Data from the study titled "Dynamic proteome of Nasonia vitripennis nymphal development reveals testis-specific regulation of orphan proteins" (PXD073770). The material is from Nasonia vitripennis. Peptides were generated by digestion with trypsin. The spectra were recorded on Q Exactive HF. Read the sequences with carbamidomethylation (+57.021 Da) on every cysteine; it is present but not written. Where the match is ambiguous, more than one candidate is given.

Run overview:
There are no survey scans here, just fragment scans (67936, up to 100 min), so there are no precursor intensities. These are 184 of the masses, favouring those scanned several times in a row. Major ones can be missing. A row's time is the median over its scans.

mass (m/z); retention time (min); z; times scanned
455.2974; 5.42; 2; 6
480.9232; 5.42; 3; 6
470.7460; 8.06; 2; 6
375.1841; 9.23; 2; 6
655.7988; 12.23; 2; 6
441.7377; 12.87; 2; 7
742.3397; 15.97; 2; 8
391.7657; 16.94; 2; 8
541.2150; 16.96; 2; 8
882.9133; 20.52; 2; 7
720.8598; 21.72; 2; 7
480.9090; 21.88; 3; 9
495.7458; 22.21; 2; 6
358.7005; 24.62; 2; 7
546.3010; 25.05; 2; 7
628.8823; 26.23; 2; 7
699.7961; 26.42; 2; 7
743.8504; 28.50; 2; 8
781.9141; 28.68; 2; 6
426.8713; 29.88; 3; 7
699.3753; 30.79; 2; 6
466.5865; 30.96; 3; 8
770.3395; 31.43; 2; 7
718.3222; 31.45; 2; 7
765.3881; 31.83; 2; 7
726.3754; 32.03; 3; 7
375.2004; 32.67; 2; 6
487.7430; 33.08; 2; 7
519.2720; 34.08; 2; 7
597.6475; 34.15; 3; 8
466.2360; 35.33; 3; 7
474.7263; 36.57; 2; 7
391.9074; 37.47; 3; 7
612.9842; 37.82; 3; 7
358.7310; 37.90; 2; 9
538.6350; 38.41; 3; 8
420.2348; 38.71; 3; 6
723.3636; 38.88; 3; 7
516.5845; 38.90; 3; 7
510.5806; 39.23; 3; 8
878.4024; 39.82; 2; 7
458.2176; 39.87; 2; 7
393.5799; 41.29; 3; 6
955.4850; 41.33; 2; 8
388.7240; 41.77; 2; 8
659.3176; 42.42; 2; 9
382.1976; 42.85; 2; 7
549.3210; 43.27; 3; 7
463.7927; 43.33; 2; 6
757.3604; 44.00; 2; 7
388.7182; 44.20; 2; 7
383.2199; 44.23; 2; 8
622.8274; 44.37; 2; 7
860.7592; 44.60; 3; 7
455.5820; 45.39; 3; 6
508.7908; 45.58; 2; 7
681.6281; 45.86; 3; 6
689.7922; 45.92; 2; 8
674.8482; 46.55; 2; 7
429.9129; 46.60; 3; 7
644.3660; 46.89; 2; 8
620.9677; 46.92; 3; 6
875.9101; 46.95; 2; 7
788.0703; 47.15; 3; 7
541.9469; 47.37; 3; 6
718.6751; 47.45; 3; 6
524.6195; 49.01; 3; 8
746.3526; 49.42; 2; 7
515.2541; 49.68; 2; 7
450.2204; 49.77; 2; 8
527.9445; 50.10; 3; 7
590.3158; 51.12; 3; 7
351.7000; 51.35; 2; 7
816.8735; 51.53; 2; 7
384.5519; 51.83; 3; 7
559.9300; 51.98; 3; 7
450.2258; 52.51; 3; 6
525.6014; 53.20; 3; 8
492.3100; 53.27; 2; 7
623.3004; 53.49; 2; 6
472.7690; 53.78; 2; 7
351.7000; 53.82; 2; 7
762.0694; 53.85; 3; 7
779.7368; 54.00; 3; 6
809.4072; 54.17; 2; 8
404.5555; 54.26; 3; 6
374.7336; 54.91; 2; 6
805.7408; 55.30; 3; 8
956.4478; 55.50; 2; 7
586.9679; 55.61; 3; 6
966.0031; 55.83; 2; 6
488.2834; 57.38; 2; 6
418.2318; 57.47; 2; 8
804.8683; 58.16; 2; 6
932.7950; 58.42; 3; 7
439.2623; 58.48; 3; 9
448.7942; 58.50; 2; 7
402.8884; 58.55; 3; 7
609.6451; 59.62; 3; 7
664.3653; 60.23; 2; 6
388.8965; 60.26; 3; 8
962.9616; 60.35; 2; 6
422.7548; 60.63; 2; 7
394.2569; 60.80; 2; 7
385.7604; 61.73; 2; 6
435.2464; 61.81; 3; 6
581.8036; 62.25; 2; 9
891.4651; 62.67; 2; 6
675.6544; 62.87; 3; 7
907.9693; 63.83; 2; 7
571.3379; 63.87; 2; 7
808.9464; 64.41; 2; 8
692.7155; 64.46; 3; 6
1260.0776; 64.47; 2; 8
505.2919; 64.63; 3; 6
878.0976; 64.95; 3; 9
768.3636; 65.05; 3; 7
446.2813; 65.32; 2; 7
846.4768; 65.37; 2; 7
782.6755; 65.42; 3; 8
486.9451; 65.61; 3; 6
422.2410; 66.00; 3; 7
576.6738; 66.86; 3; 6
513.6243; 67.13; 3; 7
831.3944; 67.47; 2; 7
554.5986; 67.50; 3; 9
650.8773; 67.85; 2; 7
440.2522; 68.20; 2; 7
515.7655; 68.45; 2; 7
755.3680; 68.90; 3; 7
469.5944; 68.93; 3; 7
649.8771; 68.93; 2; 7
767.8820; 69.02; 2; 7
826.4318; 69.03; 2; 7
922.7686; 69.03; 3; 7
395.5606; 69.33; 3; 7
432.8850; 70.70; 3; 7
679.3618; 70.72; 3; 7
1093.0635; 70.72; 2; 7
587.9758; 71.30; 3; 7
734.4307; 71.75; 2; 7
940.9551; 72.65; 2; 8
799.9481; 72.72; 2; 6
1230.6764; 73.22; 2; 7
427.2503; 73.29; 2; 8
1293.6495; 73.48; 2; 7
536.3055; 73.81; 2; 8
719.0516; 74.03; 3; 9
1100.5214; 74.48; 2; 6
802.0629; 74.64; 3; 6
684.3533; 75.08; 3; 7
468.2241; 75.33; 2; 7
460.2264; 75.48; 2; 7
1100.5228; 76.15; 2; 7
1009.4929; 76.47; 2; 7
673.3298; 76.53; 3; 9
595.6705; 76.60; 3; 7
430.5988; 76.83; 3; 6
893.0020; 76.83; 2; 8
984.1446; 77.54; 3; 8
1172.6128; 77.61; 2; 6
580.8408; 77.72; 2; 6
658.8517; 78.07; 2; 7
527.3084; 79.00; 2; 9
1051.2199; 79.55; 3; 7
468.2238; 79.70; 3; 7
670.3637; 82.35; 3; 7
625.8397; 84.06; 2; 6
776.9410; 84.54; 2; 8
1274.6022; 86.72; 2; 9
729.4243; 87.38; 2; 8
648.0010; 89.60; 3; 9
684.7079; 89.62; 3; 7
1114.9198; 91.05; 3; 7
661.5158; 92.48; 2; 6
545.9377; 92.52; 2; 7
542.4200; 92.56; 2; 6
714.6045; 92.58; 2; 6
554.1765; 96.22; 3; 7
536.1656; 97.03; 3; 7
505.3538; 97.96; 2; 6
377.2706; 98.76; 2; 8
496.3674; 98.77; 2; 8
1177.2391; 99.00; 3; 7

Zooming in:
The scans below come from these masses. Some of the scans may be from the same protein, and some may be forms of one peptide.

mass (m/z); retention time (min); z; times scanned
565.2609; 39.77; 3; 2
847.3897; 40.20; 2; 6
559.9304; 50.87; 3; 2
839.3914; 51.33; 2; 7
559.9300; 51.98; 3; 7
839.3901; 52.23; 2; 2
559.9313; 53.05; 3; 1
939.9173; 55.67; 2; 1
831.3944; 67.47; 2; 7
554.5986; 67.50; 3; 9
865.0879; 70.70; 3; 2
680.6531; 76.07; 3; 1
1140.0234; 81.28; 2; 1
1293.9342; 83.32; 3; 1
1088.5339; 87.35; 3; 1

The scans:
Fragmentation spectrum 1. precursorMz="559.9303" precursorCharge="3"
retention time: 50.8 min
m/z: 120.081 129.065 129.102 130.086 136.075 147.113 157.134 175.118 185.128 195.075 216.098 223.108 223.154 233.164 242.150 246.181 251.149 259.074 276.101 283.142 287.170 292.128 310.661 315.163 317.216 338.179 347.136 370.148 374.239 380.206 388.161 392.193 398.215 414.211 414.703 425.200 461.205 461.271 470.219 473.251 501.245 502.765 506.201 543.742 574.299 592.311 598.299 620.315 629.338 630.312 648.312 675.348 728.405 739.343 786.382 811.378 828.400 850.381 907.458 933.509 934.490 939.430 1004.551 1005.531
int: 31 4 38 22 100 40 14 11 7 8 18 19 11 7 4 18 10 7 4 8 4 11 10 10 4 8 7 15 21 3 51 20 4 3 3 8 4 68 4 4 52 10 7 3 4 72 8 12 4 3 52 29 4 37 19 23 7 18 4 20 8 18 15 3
Match: SYHIFYQM[+15.9949]MSGAVK
Estimated probability: 0.99
Annotated peaks: 147.113: y1, 246.181: y2, 317.216: y3, 374.239: y4, 461.271: y5, 592.311: y6, 739.343: y7, 388.161: b3, 501.245: b4, 648.312: b5, 811.378: b6, 939.430: b7, 470.219: b7²⁺, 543.742: b8²⁺, 129.102: y1-H2O, 130.086: y1-NH3, 574.299: y6-H2O, 675.348: y7-CH4SO, 850.381: y8-NH3, 425.200: y8-H2O²⁺, 370.148: b3-H2O, 223.108: a2, 473.251: a4, 620.315: a5, 129.065: internal-GA, 216.098: internal-SGA, 223.154: internal-HI-CO, 251.149: internal-HI, 276.101: internal-QM[+15.9949], 292.128: internal-YQ, 315.163: internal-SGAV, 347.136: internal-MSGA, 398.215: internal-HIF, 414.211: internal-YHI, 120.081: imm F, 136.075: imm Y

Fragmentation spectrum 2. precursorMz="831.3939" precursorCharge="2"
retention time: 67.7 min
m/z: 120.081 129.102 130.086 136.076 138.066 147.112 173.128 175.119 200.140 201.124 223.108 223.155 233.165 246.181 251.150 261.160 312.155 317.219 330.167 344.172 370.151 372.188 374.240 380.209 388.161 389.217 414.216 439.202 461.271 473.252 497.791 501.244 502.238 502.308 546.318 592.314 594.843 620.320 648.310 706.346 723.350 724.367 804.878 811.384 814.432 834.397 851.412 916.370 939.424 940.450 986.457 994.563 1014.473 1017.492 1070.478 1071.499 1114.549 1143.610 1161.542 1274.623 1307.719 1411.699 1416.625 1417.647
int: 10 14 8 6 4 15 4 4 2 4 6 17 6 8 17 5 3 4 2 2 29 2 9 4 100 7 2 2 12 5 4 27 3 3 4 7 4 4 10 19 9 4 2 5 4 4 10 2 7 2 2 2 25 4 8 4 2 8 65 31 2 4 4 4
Relative to scan 1, this peptide measures about 16.00 Da lighter. Recurring here: that scan's b6, b7, y1, y2, y3, y4, y5 and y6. Moved by the same mass: scan 1's y7 to 723.350.
Match: SYHIFYQMMSGAVK
Estimated probability: 0.99
Annotated peaks: 147.112: y1, 246.181: y2, 317.219: y3, 374.240: y4, 461.271: y5, 592.314: y6, 723.350: y7, 851.412: y8, 1014.473: y9, 1161.542: y10, 1274.623: y11, 1411.699: y12, 706.346: y12²⁺, 388.161: b3, 501.244: b4, 648.310: b5, 811.384: b6, 939.424: b7, 1070.478: b8, 129.102: y1-H2O, 130.086: y1-NH3, 370.151: b3-H2O, 223.108: a2, 473.252: a4, 620.320: a5, 223.155: internal-HI-CO, 233.165: internal-IF-CO, 251.150: internal-HI, 261.160: internal-IF, 414.216: internal-YHI, 120.081: imm F, 136.076: imm Y

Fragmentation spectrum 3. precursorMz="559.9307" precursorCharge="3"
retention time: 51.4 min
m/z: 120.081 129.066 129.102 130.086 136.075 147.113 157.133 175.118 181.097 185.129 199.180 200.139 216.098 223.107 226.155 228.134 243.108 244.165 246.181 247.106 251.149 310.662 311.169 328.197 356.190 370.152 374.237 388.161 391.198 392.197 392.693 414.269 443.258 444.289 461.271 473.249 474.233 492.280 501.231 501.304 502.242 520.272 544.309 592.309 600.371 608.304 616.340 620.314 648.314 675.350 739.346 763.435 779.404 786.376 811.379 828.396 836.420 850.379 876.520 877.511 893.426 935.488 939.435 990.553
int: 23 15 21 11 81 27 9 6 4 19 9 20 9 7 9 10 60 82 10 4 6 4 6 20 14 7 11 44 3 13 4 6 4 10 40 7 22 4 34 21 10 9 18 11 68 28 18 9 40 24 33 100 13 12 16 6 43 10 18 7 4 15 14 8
Same precursor as scan 1. A modification may sit on another residue here, which would move the fragments between the two sites. The peaks in common include that scan's b5, b6, b7, y1, y2, y4, y5 and y7.
Match: SYHIFYQMM[+15.9949]SGAVK
Estimated probability: 0.65
Other candidates: SYHIFYQM[+15.9949]MSGAVK (confidence 0.30)
Annotated peaks, taking the likeliest candidate: 147.113: y1, 246.181: y2, 374.237: y4, 461.271: y5, 608.304: y6, 739.346: y7, 388.161: b3, 648.314: b5, 811.379: b6, 939.435: b7, 129.102: y1-H2O, 130.086: y1-NH3, 443.258: y5-H2O, 544.309: y6-CH4SO, 675.350: y7-CH4SO, 850.379: y8-NH3, 370.152: b3-H2O, 223.107: a2, 620.314: a5, 216.098: internal-SGA, 228.134: internal-GAV, 120.081: imm F, 136.075: imm Y
Probable co-eluting peptide: GANLYVSGLPK, 2+, precursor 559.81. Ions: 129.066: b2, 243.108: b3, 244.165: y2, 356.190: b4, 414.269: y4, 501.304: y5, 600.371: y6, 763.435: y7, 876.520: y8

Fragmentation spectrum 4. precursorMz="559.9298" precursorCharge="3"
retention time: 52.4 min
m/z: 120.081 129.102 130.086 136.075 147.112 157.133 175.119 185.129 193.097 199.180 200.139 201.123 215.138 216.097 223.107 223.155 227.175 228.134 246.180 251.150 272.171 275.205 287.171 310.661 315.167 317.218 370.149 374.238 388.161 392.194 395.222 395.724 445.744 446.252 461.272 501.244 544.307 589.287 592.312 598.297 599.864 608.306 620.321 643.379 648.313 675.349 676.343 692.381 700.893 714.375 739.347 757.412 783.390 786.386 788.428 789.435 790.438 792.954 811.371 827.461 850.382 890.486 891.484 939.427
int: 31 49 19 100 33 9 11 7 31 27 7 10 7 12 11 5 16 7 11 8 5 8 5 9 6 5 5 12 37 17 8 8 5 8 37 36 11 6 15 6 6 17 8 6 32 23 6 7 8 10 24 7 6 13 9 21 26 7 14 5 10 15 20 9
The same precursor as scan 1, but 2 min later. A modification may sit on another residue here, which would move the fragments between the two sites. The peaks in common include scan 1's b6, b7, y1, y2, y3, y4, y5 and y7.
Match: SYHIFYQMM[+15.9949]SGAVK
Estimated probability: 0.55
Other candidates: SYHIFYQM[+15.9949]MSGAVK (confidence 0.45)
Annotated peaks, taking the likeliest candidate: 147.112: y1, 246.180: y2, 317.218: y3, 374.238: y4, 461.272: y5, 608.306: y6, 739.347: y7, 388.161: b3, 501.244: b4, 648.313: b5, 811.371: b6, 939.427: b7, 129.102: y1-H2O, 130.086: y1-NH3, 544.307: y6-CH4SO, 675.349: y7-CH4SO, 850.382: y8-NH3, 370.149: b3-H2O, 223.107: a2, 620.321: a5, 216.097: internal-SGA, 223.155: internal-HI-CO, 228.134: internal-GAV, 251.150: internal-HI, 315.167: internal-SGAV, 120.081: imm F, 136.075: imm Y

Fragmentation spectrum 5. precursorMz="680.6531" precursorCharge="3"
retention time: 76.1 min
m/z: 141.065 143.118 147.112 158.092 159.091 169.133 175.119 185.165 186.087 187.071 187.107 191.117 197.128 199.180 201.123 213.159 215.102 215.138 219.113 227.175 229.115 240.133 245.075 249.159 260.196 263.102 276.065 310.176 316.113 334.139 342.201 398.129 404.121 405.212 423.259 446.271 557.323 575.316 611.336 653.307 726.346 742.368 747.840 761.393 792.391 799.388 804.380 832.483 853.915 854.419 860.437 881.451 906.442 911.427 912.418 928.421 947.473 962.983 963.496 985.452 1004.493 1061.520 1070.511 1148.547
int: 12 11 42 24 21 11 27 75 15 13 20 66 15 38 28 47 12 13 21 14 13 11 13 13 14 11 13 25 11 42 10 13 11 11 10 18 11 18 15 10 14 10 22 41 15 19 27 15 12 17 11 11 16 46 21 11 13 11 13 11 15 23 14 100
Match: AFDVLGFTQEEKDDIYK plus a sodium ion in place of a proton (+21.982 Da), site not determined
Estimated probability: 0.90
Annotated peaks: 147.112: y1, 310.176: y2, 423.259: y3, 653.307: y5, 747.840: y12²⁺, 804.380: y13²⁺, 853.915: y14²⁺, 911.427: y15²⁺, 219.113: b2, 334.139: b3, 191.117: a2, 854.419: y14²⁺+i

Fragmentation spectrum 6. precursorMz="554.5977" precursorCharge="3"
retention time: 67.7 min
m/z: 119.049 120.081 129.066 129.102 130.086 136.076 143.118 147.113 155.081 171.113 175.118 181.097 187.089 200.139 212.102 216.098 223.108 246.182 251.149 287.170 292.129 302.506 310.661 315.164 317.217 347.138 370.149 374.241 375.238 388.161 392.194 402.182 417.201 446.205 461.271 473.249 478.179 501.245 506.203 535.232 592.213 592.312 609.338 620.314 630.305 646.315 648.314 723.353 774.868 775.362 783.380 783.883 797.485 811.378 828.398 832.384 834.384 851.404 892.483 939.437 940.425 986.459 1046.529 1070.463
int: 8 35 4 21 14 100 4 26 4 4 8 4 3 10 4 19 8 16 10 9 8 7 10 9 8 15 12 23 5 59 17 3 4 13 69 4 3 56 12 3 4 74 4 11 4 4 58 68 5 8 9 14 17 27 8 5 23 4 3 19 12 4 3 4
The same neutral mass as scan 2, in a different charge state and at about the same time. Recurring here: scan 2's y1, y2, y3, y4, y5, y6, y7 and y8.
Match: SYHIFYQMMSGAVK
Estimated probability: 0.99
Annotated peaks: 147.113: y1, 246.182: y2, 317.217: y3, 374.241: y4, 461.271: y5, 592.312: y6, 723.353: y7, 851.404: y8, 388.161: b3, 501.245: b4, 648.314: b5, 811.378: b6, 939.437: b7, 129.102: y1-H2O, 130.086: y1-NH3, 834.384: y8-NH3, 417.201: y8-H2O²⁺, 370.149: b3-H2O, 630.305: b5-H2O, 223.108: a2, 473.249: a4, 620.314: a5, 783.380: a6, 129.066: internal-GA, 143.118: internal-AV-CO, 171.113: internal-AV, 216.098: internal-SGA, 251.149: internal-HI, 292.129: internal-YQ, 315.164: internal-SGAV, 347.138: internal-MSGA, 478.179: internal-QMMS, 120.081: imm F, 136.076: imm Y

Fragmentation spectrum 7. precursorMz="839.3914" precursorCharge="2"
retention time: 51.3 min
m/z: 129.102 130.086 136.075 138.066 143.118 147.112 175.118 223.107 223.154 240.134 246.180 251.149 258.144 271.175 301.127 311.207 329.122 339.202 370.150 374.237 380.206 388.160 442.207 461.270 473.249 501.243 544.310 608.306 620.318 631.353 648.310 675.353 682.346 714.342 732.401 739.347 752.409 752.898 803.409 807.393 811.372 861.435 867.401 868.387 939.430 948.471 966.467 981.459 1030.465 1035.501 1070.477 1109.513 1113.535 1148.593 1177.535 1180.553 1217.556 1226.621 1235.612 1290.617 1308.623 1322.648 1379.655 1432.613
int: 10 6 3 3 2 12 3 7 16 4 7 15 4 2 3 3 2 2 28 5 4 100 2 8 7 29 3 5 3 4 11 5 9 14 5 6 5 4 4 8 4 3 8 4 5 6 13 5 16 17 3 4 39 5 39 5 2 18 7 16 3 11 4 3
The same neutral mass as scan 1, at another charge. A modification may sit on another residue here, which would move the fragments between the two sites. Recurring here: scan 1's b5, b6, b7, y1, y2, y4, y5 and y7.
Match: SYHIFYQMM[+15.9949]SGAVK
Estimated probability: 0.98
Annotated peaks: 147.112: y1, 246.180: y2, 374.237: y4, 461.270: y5, 608.306: y6, 739.347: y7, 867.401: y8, 1030.465: y9, 1177.535: y10, 1290.617: y11, 714.342: y12²⁺, 388.160: b3, 501.243: b4, 648.310: b5, 811.372: b6, 939.430: b7, 1070.477: b8, 129.102: y1-H2O, 130.086: y1-NH3, 544.310: y6-CH4SO, 803.409: y8-CH4SO, 966.467: y9-CH4SO, 1113.535: y10-CH4SO, 1226.621: y11-CH4SO, 682.346: y12-CH4SO²⁺, 370.150: b3-H2O, 223.107: a2, 473.249: a4, 620.318: a5, 807.393: precursor-CH4SO²⁺, 223.154: internal-HI-CO, 251.149: internal-HI, 301.127: internal-YH, 136.075: imm Y

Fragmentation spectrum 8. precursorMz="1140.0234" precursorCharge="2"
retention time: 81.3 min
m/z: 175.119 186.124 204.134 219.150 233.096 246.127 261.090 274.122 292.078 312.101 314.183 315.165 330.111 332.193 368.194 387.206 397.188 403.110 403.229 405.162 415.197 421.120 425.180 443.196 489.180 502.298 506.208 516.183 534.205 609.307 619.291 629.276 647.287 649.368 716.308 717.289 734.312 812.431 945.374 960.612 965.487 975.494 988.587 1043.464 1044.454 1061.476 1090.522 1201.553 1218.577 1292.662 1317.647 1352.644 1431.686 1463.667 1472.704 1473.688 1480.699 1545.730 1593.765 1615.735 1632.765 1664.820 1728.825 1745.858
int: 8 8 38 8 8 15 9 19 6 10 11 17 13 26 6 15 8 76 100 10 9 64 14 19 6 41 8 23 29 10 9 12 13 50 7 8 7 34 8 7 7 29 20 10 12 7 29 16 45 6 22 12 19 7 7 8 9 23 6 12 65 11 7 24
Match: EMCLLSNNVQDYYFVAQGK
Estimated probability: 0.99
Annotated peaks: 204.134: y2, 332.193: y3, 403.229: y4, 502.298: y5, 649.368: y6, 812.431: y7, 975.494: y8, 1090.522: y9, 1218.577: y10, 1317.647: y11, 1431.686: y12, 1545.730: y13, 1632.765: y14, 1745.858: y15, 261.090: b2, 421.120: b3, 534.205: b4, 647.287: b5, 1061.476: b9, 186.124: y2-H2O, 314.183: y3-H2O, 315.165: y3-NH3, 1201.553: y10-NH3, 1615.735: y14-NH3, 1728.825: y15-NH3, 403.110: b3-H2O, 629.276: b5-H2O, 716.308: b6-H2O, 945.374: b8-NH3, 1043.464: b9-H2O, 1044.454: b9-NH3, 233.096: a2, 506.208: a4, 619.291: a5, 246.127: internal-CL-CO, 274.122: internal-CL, 292.078: internal-MC, 387.206: internal-CLL, 405.162: internal-MCL

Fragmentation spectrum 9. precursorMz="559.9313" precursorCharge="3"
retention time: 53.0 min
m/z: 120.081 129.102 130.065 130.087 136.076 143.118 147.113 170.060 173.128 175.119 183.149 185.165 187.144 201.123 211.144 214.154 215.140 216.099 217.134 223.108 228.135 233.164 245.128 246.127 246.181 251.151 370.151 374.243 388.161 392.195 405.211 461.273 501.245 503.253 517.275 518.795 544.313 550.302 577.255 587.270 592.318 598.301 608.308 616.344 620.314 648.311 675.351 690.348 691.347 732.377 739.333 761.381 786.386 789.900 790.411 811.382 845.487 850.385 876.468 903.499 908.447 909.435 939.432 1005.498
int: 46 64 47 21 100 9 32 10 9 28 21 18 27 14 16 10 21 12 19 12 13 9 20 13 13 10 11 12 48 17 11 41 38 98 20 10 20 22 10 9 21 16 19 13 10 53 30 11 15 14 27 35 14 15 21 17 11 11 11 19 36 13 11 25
Same precursor as scan 1, but 2 min later. A modification may sit on another residue here, which would move the fragments between the two sites. Shared peaks include that scan's b4, b5, b6, b7, y1, y2, y4 and y5.
Match: SYHIFYQMM[+15.9949]SGAVK
Estimated probability: 0.70
Other candidates: SYHIFYQM[+15.9949]MSGAVK (confidence 0.30)
Annotated peaks, taking the likeliest candidate: 147.113: y1, 246.181: y2, 374.243: y4, 461.273: y5, 608.308: y6, 388.161: b3, 501.245: b4, 648.311: b5, 811.382: b6, 939.432: b7, 129.102: y1-H2O, 130.087: y1-NH3, 544.313: y6-CH4SO, 675.351: y7-CH4SO, 850.385: y8-NH3, 370.151: b3-H2O, 223.108: a2, 216.099: internal-SGA, 228.135: internal-GAV, 120.081: imm F, 136.076: imm Y

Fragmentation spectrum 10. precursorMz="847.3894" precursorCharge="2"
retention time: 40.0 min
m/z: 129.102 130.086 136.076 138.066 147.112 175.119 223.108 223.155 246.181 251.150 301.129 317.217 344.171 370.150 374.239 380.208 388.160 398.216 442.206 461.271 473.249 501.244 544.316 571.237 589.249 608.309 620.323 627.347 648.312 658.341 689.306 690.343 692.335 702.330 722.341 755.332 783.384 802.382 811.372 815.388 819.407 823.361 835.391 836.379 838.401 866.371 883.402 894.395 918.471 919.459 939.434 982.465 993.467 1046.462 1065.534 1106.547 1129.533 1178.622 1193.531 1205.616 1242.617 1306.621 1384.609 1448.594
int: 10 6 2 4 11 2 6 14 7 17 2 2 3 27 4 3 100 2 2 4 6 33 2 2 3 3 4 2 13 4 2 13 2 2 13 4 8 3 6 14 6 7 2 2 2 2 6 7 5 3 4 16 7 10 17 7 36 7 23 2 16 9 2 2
Against scan 1, the neutral mass is about 16.00 Da heavier. The peaks in common include scan 1's b5, b6, b7, y1, y2, y3, y4 and y5. Moved by the same mass: scan 1's y6 to 608.309.
Match: SYHIFYQM[+15.9949]M[+15.9949]SGAVK
Estimated probability: 0.99
Annotated peaks: 147.112: y1, 246.181: y2, 317.217: y3, 374.239: y4, 461.271: y5, 608.309: y6, 883.402: y8, 442.206: y8²⁺, 1046.462: y9, 1193.531: y10, 1306.621: y11, 722.341: y12²⁺, 388.160: b3, 501.244: b4, 648.312: b5, 811.372: b6, 939.434: b7, 1448.594: b12, 129.102: y1-H2O, 130.086: y1-NH3, 819.407: y8-CH4SO, 866.371: y8-NH3, 982.465: y9-CH4SO, 1129.533: y10-CH4SO, 1242.617: y11-CH4SO, 690.343: y12-CH4SO²⁺, 370.150: b3-H2O, 223.108: a2, 473.249: a4, 783.384: a6, 815.388: precursor-CH4SO²⁺, 223.155: internal-HI-CO, 251.150: internal-HI, 301.129: internal-YH, 398.216: internal-HIF, 136.076: imm Y

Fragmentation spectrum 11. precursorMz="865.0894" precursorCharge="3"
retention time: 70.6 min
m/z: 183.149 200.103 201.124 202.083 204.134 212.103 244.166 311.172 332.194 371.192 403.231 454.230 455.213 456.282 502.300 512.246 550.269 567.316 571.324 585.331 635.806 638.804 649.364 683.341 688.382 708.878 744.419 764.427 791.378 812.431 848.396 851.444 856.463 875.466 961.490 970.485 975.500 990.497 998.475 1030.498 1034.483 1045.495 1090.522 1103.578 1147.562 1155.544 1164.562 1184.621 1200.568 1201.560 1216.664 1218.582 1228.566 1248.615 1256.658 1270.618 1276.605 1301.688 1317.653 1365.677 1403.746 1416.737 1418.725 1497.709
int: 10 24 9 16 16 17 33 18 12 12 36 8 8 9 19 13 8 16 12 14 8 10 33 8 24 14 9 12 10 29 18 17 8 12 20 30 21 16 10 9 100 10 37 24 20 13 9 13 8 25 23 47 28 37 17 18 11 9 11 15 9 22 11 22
Compared with scan 8, this peptide measures about 314.21 Da heavier. Shared peaks include that scan's y4, y5, y6, y7, y8, y9, y10 and y11. Moved by the same mass: that scan's b5 to 961.490 (b8 here).
Match: GLKEM[+15.9949]CLLSNNVQDYYFVAQGK
Estimated probability: 0.99
Annotated peaks: 204.134: y2, 332.194: y3, 403.231: y4, 502.300: y5, 649.364: y6, 812.431: y7, 975.500: y8, 1090.522: y9, 1218.582: y10, 1317.653: y11, 848.396: b7, 961.490: b8, 1276.605: b11, 638.804: b11²⁺, 1200.568: y10-H2O, 1201.560: y10-NH3, 1248.615: a11

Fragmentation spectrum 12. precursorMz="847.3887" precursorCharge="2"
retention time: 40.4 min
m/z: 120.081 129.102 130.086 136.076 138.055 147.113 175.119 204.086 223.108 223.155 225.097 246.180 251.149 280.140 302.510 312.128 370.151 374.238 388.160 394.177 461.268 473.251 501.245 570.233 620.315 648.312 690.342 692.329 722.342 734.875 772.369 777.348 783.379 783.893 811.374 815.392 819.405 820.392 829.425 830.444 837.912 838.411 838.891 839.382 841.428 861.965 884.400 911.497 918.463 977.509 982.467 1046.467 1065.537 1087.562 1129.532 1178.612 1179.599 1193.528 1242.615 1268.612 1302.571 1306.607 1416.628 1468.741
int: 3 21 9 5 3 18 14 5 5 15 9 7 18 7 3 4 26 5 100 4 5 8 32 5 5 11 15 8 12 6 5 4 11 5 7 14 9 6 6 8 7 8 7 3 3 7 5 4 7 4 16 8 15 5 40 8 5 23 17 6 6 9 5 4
The same precursor as scan 10 and at about the same time. The peaks in common include scan 10's y1, y2, y4, y5, y9, y10, y11 and y12²⁺.
Match: SYHIFYQM[+15.9949]M[+15.9949]SGAVK
Estimated probability: 0.99
Annotated peaks: 147.113: y1, 246.180: y2, 374.238: y4, 461.268: y5, 1046.467: y9, 1193.528: y10, 1306.607: y11, 722.342: y12²⁺, 388.160: b3, 501.245: b4, 648.312: b5, 811.374: b6, 129.102: y1-H2O, 130.086: y1-NH3, 819.405: y8-CH4SO, 982.467: y9-CH4SO, 1129.532: y10-CH4SO, 1242.615: y11-CH4SO, 690.342: y12-CH4SO²⁺, 370.151: b3-H2O, 223.108: a2, 473.251: a4, 620.315: a5, 783.379: a6, 815.392: precursor-CH4SO²⁺, 223.155: internal-HI-CO, 251.149: internal-HI, 120.081: imm F, 136.076: imm Y

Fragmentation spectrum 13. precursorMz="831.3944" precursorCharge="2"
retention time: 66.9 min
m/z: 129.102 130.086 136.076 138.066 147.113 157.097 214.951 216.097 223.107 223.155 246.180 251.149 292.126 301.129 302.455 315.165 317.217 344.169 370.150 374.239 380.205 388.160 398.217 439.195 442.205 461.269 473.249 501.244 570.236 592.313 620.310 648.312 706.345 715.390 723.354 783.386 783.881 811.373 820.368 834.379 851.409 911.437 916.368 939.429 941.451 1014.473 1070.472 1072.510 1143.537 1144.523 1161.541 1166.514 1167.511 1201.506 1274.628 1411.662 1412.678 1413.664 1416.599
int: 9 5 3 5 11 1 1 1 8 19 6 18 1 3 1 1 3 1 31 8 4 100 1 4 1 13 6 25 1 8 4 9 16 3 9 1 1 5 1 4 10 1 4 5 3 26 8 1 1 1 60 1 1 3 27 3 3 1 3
Same precursor as scan 2. The peaks in common include scan 2's y5, y6, y7, y8, y9, y10, y11 and y12²⁺.
Match: SYHIFYQMMSGAVK
Estimated probability: 0.99
Annotated peaks: 147.113: y1, 246.180: y2, 317.217: y3, 374.239: y4, 461.269: y5, 592.313: y6, 723.354: y7, 851.409: y8, 1014.473: y9, 1161.541: y10, 1274.628: y11, 706.345: y12²⁺, 388.160: b3, 501.244: b4, 648.312: b5, 811.373: b6, 939.429: b7, 1070.472: b8, 1201.506: b9, 1416.599: b12, 129.102: y1-H2O, 130.086: y1-NH3, 834.379: y8-NH3, 1143.537: y10-H2O, 1144.523: y10-NH3, 370.150: b3-H2O, 223.107: a2, 473.249: a4, 911.437: a7, 216.097: internal-SGA, 223.155: internal-HI-CO, 251.149: internal-HI, 292.126: internal-YQ, 301.129: internal-YH, 315.165: internal-SGAV, 398.217: internal-HIF, 439.195: internal-FYQ, 570.236: internal-FYQM, 136.076: imm Y

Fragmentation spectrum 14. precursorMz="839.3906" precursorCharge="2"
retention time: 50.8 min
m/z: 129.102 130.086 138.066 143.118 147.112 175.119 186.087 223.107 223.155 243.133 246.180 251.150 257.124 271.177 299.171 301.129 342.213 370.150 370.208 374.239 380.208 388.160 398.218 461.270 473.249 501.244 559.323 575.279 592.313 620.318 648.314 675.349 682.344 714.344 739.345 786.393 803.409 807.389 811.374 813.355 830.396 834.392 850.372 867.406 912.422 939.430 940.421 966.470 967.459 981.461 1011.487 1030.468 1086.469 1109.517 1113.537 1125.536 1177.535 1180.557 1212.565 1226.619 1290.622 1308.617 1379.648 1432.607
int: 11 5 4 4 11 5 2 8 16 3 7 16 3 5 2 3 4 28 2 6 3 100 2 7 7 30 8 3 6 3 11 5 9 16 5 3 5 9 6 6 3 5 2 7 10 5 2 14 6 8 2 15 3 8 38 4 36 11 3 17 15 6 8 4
Same precursor as scan 7. A modification may sit on another residue here, which would move the fragments between the two sites. Shared peaks include scan 7's y4, y5, y7, y8, y9, y10, y11 and y12²⁺.
Match: SYHIFYQM[+15.9949]MSGAVK
Estimated probability: 0.99
Annotated peaks: 147.112: y1, 246.180: y2, 374.239: y4, 461.270: y5, 592.313: y6, 739.345: y7, 867.406: y8, 1030.468: y9, 1177.535: y10, 1290.622: y11, 714.344: y12²⁺, 388.160: b3, 501.244: b4, 648.314: b5, 811.374: b6, 939.430: b7, 1086.469: b8, 1432.607: b12, 129.102: y1-H2O, 130.086: y1-NH3, 575.279: y6-NH3, 675.349: y7-CH4SO, 803.409: y8-CH4SO, 850.372: y8-NH3, 966.470: y9-CH4SO, 1113.537: y10-CH4SO, 1226.619: y11-CH4SO, 682.344: y12-CH4SO²⁺, 370.150: b3-H2O, 223.107: a2, 473.249: a4, 620.318: a5, 807.389: precursor-CH4SO²⁺, 223.155: internal-HI-CO, 251.150: internal-HI, 301.129: internal-YH, 398.218: internal-HIF

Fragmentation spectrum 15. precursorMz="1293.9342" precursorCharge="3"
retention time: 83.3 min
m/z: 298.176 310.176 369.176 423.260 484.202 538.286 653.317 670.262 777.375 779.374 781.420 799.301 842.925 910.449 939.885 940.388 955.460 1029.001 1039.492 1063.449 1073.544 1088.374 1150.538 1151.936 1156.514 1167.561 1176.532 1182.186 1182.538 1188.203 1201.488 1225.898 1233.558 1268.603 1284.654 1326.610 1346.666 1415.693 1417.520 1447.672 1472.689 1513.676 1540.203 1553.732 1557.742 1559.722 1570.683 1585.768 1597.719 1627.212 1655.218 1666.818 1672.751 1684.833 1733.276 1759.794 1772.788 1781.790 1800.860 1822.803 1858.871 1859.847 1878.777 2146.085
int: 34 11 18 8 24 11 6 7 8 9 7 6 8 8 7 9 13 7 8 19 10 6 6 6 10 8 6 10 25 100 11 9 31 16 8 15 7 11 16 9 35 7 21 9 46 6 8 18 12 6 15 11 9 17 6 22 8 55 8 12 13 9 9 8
Match: TTIPGVDDGEECELTDKAFDVLGFTQEEKDDIYK at M+2
Estimated probability: 0.99
Annotated peaks: 310.176: y2, 423.260: y3, 538.286: y4, 653.317: y5, 781.420: y6, 910.449: y7, 1039.492: y8, 1167.561: y9, 1268.603: y10, 1472.689: y12, 1585.768: y13, 1684.833: y14, 842.925: y14²⁺, 2146.085: y18, 1073.544: y18²⁺, 1540.203: y26²⁺, 1597.719: y27²⁺, 1655.218: y28²⁺, 1733.276: y30²⁺, 1781.790: y31²⁺, 1188.203: y31³⁺, 1225.898: y32³⁺, 1150.538: y9-NH3, 1666.818: y14-H2O, 1772.788: y31-H2O²⁺, 298.176: b3-H2O, 369.176: internal-PGVD, 484.202: internal-PGVDD

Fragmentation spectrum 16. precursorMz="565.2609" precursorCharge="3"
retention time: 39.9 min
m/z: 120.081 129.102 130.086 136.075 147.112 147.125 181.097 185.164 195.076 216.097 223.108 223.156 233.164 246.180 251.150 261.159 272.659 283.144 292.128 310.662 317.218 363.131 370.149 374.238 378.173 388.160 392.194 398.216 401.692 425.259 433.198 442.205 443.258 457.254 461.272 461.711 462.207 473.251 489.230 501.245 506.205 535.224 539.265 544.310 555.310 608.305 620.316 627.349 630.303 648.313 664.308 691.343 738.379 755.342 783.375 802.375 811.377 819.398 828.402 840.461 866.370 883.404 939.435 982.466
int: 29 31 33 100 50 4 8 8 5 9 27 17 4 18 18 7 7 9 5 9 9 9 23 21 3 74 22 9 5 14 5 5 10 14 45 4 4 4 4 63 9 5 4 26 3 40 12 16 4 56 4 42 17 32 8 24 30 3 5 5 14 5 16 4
The same neutral mass as scan 12, in a different charge state. Recurring here: scan 12's b3, b4, b5, b6, y1, y2, y4 and y5.
Match: SYHIFYQM[+15.9949]M[+15.9949]SGAVK
Estimated probability: 0.99
Annotated peaks: 147.112: y1, 246.180: y2, 317.218: y3, 374.238: y4, 461.272: y5, 608.305: y6, 755.342: y7, 378.173: y7²⁺, 883.404: y8, 442.205: y8²⁺, 388.160: b3, 501.245: b4, 648.313: b5, 811.377: b6, 939.435: b7, 129.102: y1-H2O, 130.086: y1-NH3, 443.258: y5-H2O, 544.310: y6-CH4SO, 691.343: y7-CH4SO, 819.398: y8-CH4SO, 866.370: y8-NH3, 433.198: y8-H2O²⁺, 982.466: y9-CH4SO, 370.149: b3-H2O, 630.303: b5-H2O, 461.711: b7-NH3²⁺, 535.224: b8-NH3²⁺, 223.108: a2, 473.251: a4, 620.316: a5, 216.097: internal-SGA, 223.156: internal-HI-CO, 233.164: internal-IF-CO, 251.150: internal-HI, 261.159: internal-IF, 292.128: internal-YQ, 363.131: internal-M[+15.9949]SGA, 398.216: internal-HIF, 120.081: imm F, 136.075: imm Y

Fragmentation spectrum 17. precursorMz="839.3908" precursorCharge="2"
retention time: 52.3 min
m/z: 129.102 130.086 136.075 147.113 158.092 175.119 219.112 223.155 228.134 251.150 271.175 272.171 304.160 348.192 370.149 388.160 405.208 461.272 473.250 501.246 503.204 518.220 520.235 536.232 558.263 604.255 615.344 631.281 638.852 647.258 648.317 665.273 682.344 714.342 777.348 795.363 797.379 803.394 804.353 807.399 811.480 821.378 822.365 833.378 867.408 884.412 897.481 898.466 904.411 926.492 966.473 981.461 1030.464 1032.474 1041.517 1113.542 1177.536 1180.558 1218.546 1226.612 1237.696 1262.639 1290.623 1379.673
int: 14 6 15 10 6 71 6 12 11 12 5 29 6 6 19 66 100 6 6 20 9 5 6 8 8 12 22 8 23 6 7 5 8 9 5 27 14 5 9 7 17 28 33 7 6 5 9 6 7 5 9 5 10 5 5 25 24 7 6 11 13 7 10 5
Same precursor as scan 14, but 2 min later. The peaks in common include scan 14's b5, y1, y5, y8, y9, y10, y11 and y12²⁺.
Match: SYHIFYQM[+15.9949]MSGAVK
Estimated probability: 0.55
Other candidates: SYHIFYQMM[+15.9949]SGAVK (confidence 0.45)
Annotated peaks, taking the likeliest candidate: 147.113: y1, 461.272: y5, 867.408: y8, 1030.464: y9, 1177.536: y10, 1290.623: y11, 714.342: y12²⁺, 388.160: b3, 501.246: b4, 648.317: b5, 129.102: y1-H2O, 130.086: y1-NH3, 966.473: y9-CH4SO, 1113.542: y10-CH4SO, 682.344: y12-CH4SO²⁺, 370.149: b3-H2O, 473.250: a4, 228.134: internal-GAV, 136.075: imm Y

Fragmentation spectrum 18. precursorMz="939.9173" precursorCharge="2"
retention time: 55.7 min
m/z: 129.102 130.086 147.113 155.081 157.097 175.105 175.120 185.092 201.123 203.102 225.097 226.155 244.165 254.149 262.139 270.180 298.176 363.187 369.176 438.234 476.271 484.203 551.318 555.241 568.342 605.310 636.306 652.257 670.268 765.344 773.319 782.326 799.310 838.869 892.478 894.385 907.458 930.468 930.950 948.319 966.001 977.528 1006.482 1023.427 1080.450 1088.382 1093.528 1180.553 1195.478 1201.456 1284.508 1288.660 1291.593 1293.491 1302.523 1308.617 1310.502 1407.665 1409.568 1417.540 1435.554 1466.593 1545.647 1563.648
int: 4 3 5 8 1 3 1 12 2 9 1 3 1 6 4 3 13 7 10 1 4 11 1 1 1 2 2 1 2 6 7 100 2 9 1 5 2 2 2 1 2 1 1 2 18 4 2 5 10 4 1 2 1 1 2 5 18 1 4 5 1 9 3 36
Match: TTIPGVDDGEECELTDK
Estimated probability: 0.99
Annotated peaks: 147.113: y1, 262.139: y2, 363.187: y3, 476.271: y4, 605.310: y5, 765.344: y6, 894.385: y7, 1023.427: y8, 1080.450: y9, 1195.478: y10, 1310.502: y11, 1409.568: y12, 1466.593: y13, 1563.648: y14, 782.326: y14²⁺, 838.869: y15²⁺, 203.102: b2, 129.102: y1-H2O, 130.086: y1-NH3, 1545.647: y14-H2O, 773.319: y14-H2O²⁺, 185.092: b2-H2O, 298.176: b3-H2O, 551.318: b6-H2O, 175.105: a2, 155.081: internal-PG, 157.097: internal-GV, 254.149: internal-PGV, 369.176: internal-PGVD, 484.203: internal-PGVDD

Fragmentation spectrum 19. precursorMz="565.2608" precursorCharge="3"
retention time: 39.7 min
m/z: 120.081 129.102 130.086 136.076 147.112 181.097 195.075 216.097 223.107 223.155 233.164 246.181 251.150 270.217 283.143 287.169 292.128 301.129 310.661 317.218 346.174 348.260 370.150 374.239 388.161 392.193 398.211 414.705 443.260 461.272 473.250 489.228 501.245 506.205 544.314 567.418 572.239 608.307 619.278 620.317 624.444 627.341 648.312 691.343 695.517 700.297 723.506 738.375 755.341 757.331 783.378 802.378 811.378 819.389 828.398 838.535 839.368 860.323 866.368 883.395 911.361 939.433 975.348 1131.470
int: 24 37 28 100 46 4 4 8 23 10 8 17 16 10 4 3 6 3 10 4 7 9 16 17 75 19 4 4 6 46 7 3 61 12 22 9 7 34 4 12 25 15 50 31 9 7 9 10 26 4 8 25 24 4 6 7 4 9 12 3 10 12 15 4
Same precursor as scan 16 and at about the same time. Recurring here: scan 16's y1, y2, y3, y4, y5, y6, y7 and y8.
Match: SYHIFYQM[+15.9949]M[+15.9949]SGAVK
Estimated probability: 0.99
Annotated peaks: 147.112: y1, 246.181: y2, 317.218: y3, 374.239: y4, 461.272: y5, 608.307: y6, 755.341: y7, 883.395: y8, 388.161: b3, 501.245: b4, 648.312: b5, 811.378: b6, 939.433: b7, 129.102: y1-H2O, 130.086: y1-NH3, 443.260: y5-H2O, 691.343: y7-CH4SO, 866.368: y8-NH3, 370.150: b3-H2O, 223.107: a2, 473.250: a4, 620.317: a5, 783.378: a6, 216.097: internal-SGA, 223.155: internal-HI-CO, 251.150: internal-HI, 292.128: internal-YQ, 301.129: internal-YH, 120.081: imm F, 136.076: imm Y

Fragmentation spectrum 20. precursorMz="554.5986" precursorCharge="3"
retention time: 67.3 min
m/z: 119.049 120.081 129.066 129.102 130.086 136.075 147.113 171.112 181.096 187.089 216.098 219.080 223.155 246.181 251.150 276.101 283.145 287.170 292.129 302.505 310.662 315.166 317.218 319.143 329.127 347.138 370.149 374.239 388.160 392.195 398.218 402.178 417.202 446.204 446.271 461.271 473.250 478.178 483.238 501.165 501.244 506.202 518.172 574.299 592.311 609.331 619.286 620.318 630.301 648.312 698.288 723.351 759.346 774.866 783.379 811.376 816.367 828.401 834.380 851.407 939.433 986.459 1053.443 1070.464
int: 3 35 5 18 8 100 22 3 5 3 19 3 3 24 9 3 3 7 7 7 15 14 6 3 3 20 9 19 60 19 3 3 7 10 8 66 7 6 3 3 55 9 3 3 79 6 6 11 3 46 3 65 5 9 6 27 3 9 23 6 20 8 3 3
Same neutral mass as scan 13, in a different charge state and at about the same time. Shared peaks include that scan's y1, y2, y3, y4, y5, y6, y7 and y8.
Match: SYHIFYQMMSGAVK
Estimated probability: 0.99
Annotated peaks: 147.113: y1, 246.181: y2, 317.218: y3, 374.239: y4, 461.271: y5, 592.311: y6, 723.351: y7, 851.407: y8, 388.160: b3, 501.244: b4, 648.312: b5, 811.376: b6, 939.433: b7, 1070.464: b8, 129.102: y1-H2O, 130.086: y1-NH3, 574.299: y6-H2O, 834.380: y8-NH3, 417.202: y8-H2O²⁺, 370.149: b3-H2O, 483.238: b4-H2O, 630.301: b5-H2O, 1053.443: b8-NH3, 473.250: a4, 620.318: a5, 783.379: a6, 129.066: internal-GA, 171.112: internal-AV, 216.098: internal-SGA, 219.080: internal-MS, 223.155: internal-HI-CO, 251.150: internal-HI, 276.101: internal-MSG, 292.129: internal-YQ, 315.166: internal-SGAV, 347.138: internal-MSGA, 398.218: internal-HIF, 478.178: internal-QMMS, 120.081: imm F, 136.075: imm Y

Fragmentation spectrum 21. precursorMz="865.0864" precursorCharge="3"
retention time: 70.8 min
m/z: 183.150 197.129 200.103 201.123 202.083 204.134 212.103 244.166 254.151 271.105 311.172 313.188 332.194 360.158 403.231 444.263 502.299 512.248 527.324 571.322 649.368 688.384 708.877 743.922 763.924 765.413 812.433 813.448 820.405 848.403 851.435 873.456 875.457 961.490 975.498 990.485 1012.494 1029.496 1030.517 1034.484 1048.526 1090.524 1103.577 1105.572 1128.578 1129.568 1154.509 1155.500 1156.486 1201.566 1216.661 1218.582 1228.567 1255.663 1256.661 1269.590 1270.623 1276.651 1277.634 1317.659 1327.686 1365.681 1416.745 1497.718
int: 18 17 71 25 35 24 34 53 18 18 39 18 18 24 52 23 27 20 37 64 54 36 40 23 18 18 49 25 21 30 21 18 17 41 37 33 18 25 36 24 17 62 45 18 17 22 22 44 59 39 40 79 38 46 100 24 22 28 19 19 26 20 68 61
The same precursor as scan 11 and at about the same time. The peaks in common include scan 11's y4, y5, y6, y7, y8, y9, y10 and y11.
Match: GLKEM[+15.9949]CLLSNNVQDYYFVAQGK
Estimated probability: 0.99
Annotated peaks: 204.134: y2, 332.194: y3, 403.231: y4, 502.299: y5, 649.368: y6, 812.433: y7, 975.498: y8, 1090.524: y9, 1218.582: y10, 1317.659: y11, 848.403: b7, 961.490: b8, 1048.526: b9, 1201.566: y10-NH3, 1030.517: b9-H2O, 820.405: a7

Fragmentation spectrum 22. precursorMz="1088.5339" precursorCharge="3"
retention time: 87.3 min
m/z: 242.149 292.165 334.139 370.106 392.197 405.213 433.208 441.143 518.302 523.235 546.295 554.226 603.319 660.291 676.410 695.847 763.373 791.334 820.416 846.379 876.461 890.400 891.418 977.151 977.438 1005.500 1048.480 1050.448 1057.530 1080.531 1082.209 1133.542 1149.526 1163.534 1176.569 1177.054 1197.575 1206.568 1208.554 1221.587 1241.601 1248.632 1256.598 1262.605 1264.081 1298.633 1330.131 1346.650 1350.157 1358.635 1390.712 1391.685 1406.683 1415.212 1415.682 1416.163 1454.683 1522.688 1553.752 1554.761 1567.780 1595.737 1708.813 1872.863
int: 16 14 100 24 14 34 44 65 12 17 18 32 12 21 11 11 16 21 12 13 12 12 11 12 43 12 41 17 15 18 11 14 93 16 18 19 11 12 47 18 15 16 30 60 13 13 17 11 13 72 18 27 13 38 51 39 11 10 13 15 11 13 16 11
Match: AFDVLGFTQEEKDDIYKITASVMHMGGMK at M+2
Estimated probability: 0.99
Annotated peaks: 392.197: y4, 523.235: y5, 660.291: y6, 791.334: y7, 890.400: y8, 977.438: y9, 1048.480: y10, 1149.526: y11, 1262.605: y12, 1390.712: y13, 695.847: y13²⁺, 1553.752: y14, 1256.598: y22²⁺, 1330.131: y23²⁺, 1358.635: y24²⁺, 1415.212: y25²⁺, 334.139: b3, 433.208: b4, 546.295: b5, 603.319: b6, 1595.737: b14, 1708.813: b15, 1133.542: y20-NH3²⁺, 1197.575: y21-NH3²⁺, 1406.683: y25-NH3²⁺, 846.379: b15-NH3²⁺, 405.213: a4, 292.165: internal-YK, 1554.761: y14+i

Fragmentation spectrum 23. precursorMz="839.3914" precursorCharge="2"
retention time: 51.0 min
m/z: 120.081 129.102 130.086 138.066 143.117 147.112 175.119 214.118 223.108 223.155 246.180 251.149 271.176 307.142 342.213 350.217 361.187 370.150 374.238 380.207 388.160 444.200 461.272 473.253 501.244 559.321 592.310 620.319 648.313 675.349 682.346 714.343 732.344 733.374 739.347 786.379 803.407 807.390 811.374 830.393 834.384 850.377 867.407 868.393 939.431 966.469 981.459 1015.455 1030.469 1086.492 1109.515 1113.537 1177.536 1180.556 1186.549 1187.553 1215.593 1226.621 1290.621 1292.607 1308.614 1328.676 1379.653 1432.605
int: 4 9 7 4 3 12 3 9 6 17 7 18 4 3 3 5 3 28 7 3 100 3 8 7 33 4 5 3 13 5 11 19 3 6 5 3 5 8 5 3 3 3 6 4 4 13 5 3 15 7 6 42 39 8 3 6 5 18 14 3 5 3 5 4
Same precursor as scan 7 and at about the same time. A modification may sit on another residue here, which would move the fragments between the two sites. Recurring here: that scan's y4, y5, y7, y8, y9, y10, y11 and y12²⁺.
Match: SYHIFYQM[+15.9949]MSGAVK
Estimated probability: 0.95
Annotated peaks: 147.112: y1, 246.180: y2, 374.238: y4, 461.272: y5, 592.310: y6, 739.347: y7, 867.407: y8, 1030.469: y9, 1177.536: y10, 1290.621: y11, 714.343: y12²⁺, 388.160: b3, 501.244: b4, 648.313: b5, 811.374: b6, 939.431: b7, 1432.605: b12, 129.102: y1-H2O, 130.086: y1-NH3, 675.349: y7-CH4SO, 803.407: y8-CH4SO, 850.377: y8-NH3, 966.469: y9-CH4SO, 1113.537: y10-CH4SO, 1226.621: y11-CH4SO, 682.346: y12-CH4SO²⁺, 370.150: b3-H2O, 223.108: a2, 473.253: a4, 620.319: a5, 807.390: precursor-CH4SO²⁺, 830.393: precursor-H2O²⁺, 223.155: internal-HI-CO, 251.149: internal-HI, 120.081: imm F

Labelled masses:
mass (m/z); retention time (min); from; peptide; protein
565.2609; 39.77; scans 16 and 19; SYHIFYQM[+15.9949]M[+15.9949]SGAVK; Myosin heavy chain, muscle (A0A7M7QTN5)
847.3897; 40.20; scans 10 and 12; SYHIFYQM[+15.9949]M[+15.9949]SGAVK; Myosin heavy chain, muscle (A0A7M7QTN5)
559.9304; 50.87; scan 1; SYHIFYQM[+15.9949]MSGAVK; Myosin heavy chain, muscle (A0A7M7QTN5)
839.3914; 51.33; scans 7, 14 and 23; SYHIFYQM[+15.9949]MSGAVK; Myosin heavy chain, muscle (A0A7M7QTN5)
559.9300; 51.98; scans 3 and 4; SYHIFYQMM[+15.9949]SGAVK (site uncertain); Myosin heavy chain, muscle (A0A7M7QTN5)
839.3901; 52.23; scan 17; SYHIFYQM[+15.9949]MSGAVK (site uncertain); Myosin heavy chain, muscle (A0A7M7QTN5)
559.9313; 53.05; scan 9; SYHIFYQMM[+15.9949]SGAVK (site uncertain); Myosin heavy chain, muscle (A0A7M7QTN5)
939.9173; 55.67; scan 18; TTIPGVDDGEECELTDK; Myosin heavy chain, muscle (A0A7M7QTN5)
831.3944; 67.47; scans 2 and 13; SYHIFYQMMSGAVK; Myosin heavy chain, muscle (A0A7M7QTN5)
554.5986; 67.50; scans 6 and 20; SYHIFYQMMSGAVK; Myosin heavy chain, muscle (A0A7M7QTN5)
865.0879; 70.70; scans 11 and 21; GLKEM[+15.9949]CLLSNNVQDYYFVAQGK; Myosin heavy chain, muscle (A0A7M7QTN5)
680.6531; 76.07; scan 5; AFDVLGFTQEEKDDIYK and a sodium ion in place of a proton (+21.982 Da), position not fixed by the fragments; Myosin heavy chain, muscle (A0A7M7QTN5)
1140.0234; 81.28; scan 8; EMCLLSNNVQDYYFVAQGK; Myosin heavy chain, muscle (A0A7M7QTN5)
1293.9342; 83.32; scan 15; TTIPGVDDGEECELTDKAFDVLGFTQEEKDDIYK at M+2; Myosin heavy chain, muscle (A0A7M7QTN5)
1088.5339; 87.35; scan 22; AFDVLGFTQEEKDDIYKITASVMHMGGMK at M+2; Myosin heavy chain, muscle (A0A7M7QTN5)

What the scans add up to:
- Scans 1, 2, 3, 4, 5, 6, 7, 8, 9, 10, 11, 12, 13, 14, 15, 16, 17, 18, 19, 20, 21, 22 and 23: 7 peptides of Myosin heavy chain, muscle (A0A7M7QTN5). These scans cover residues 282-363 of its 1965 residues.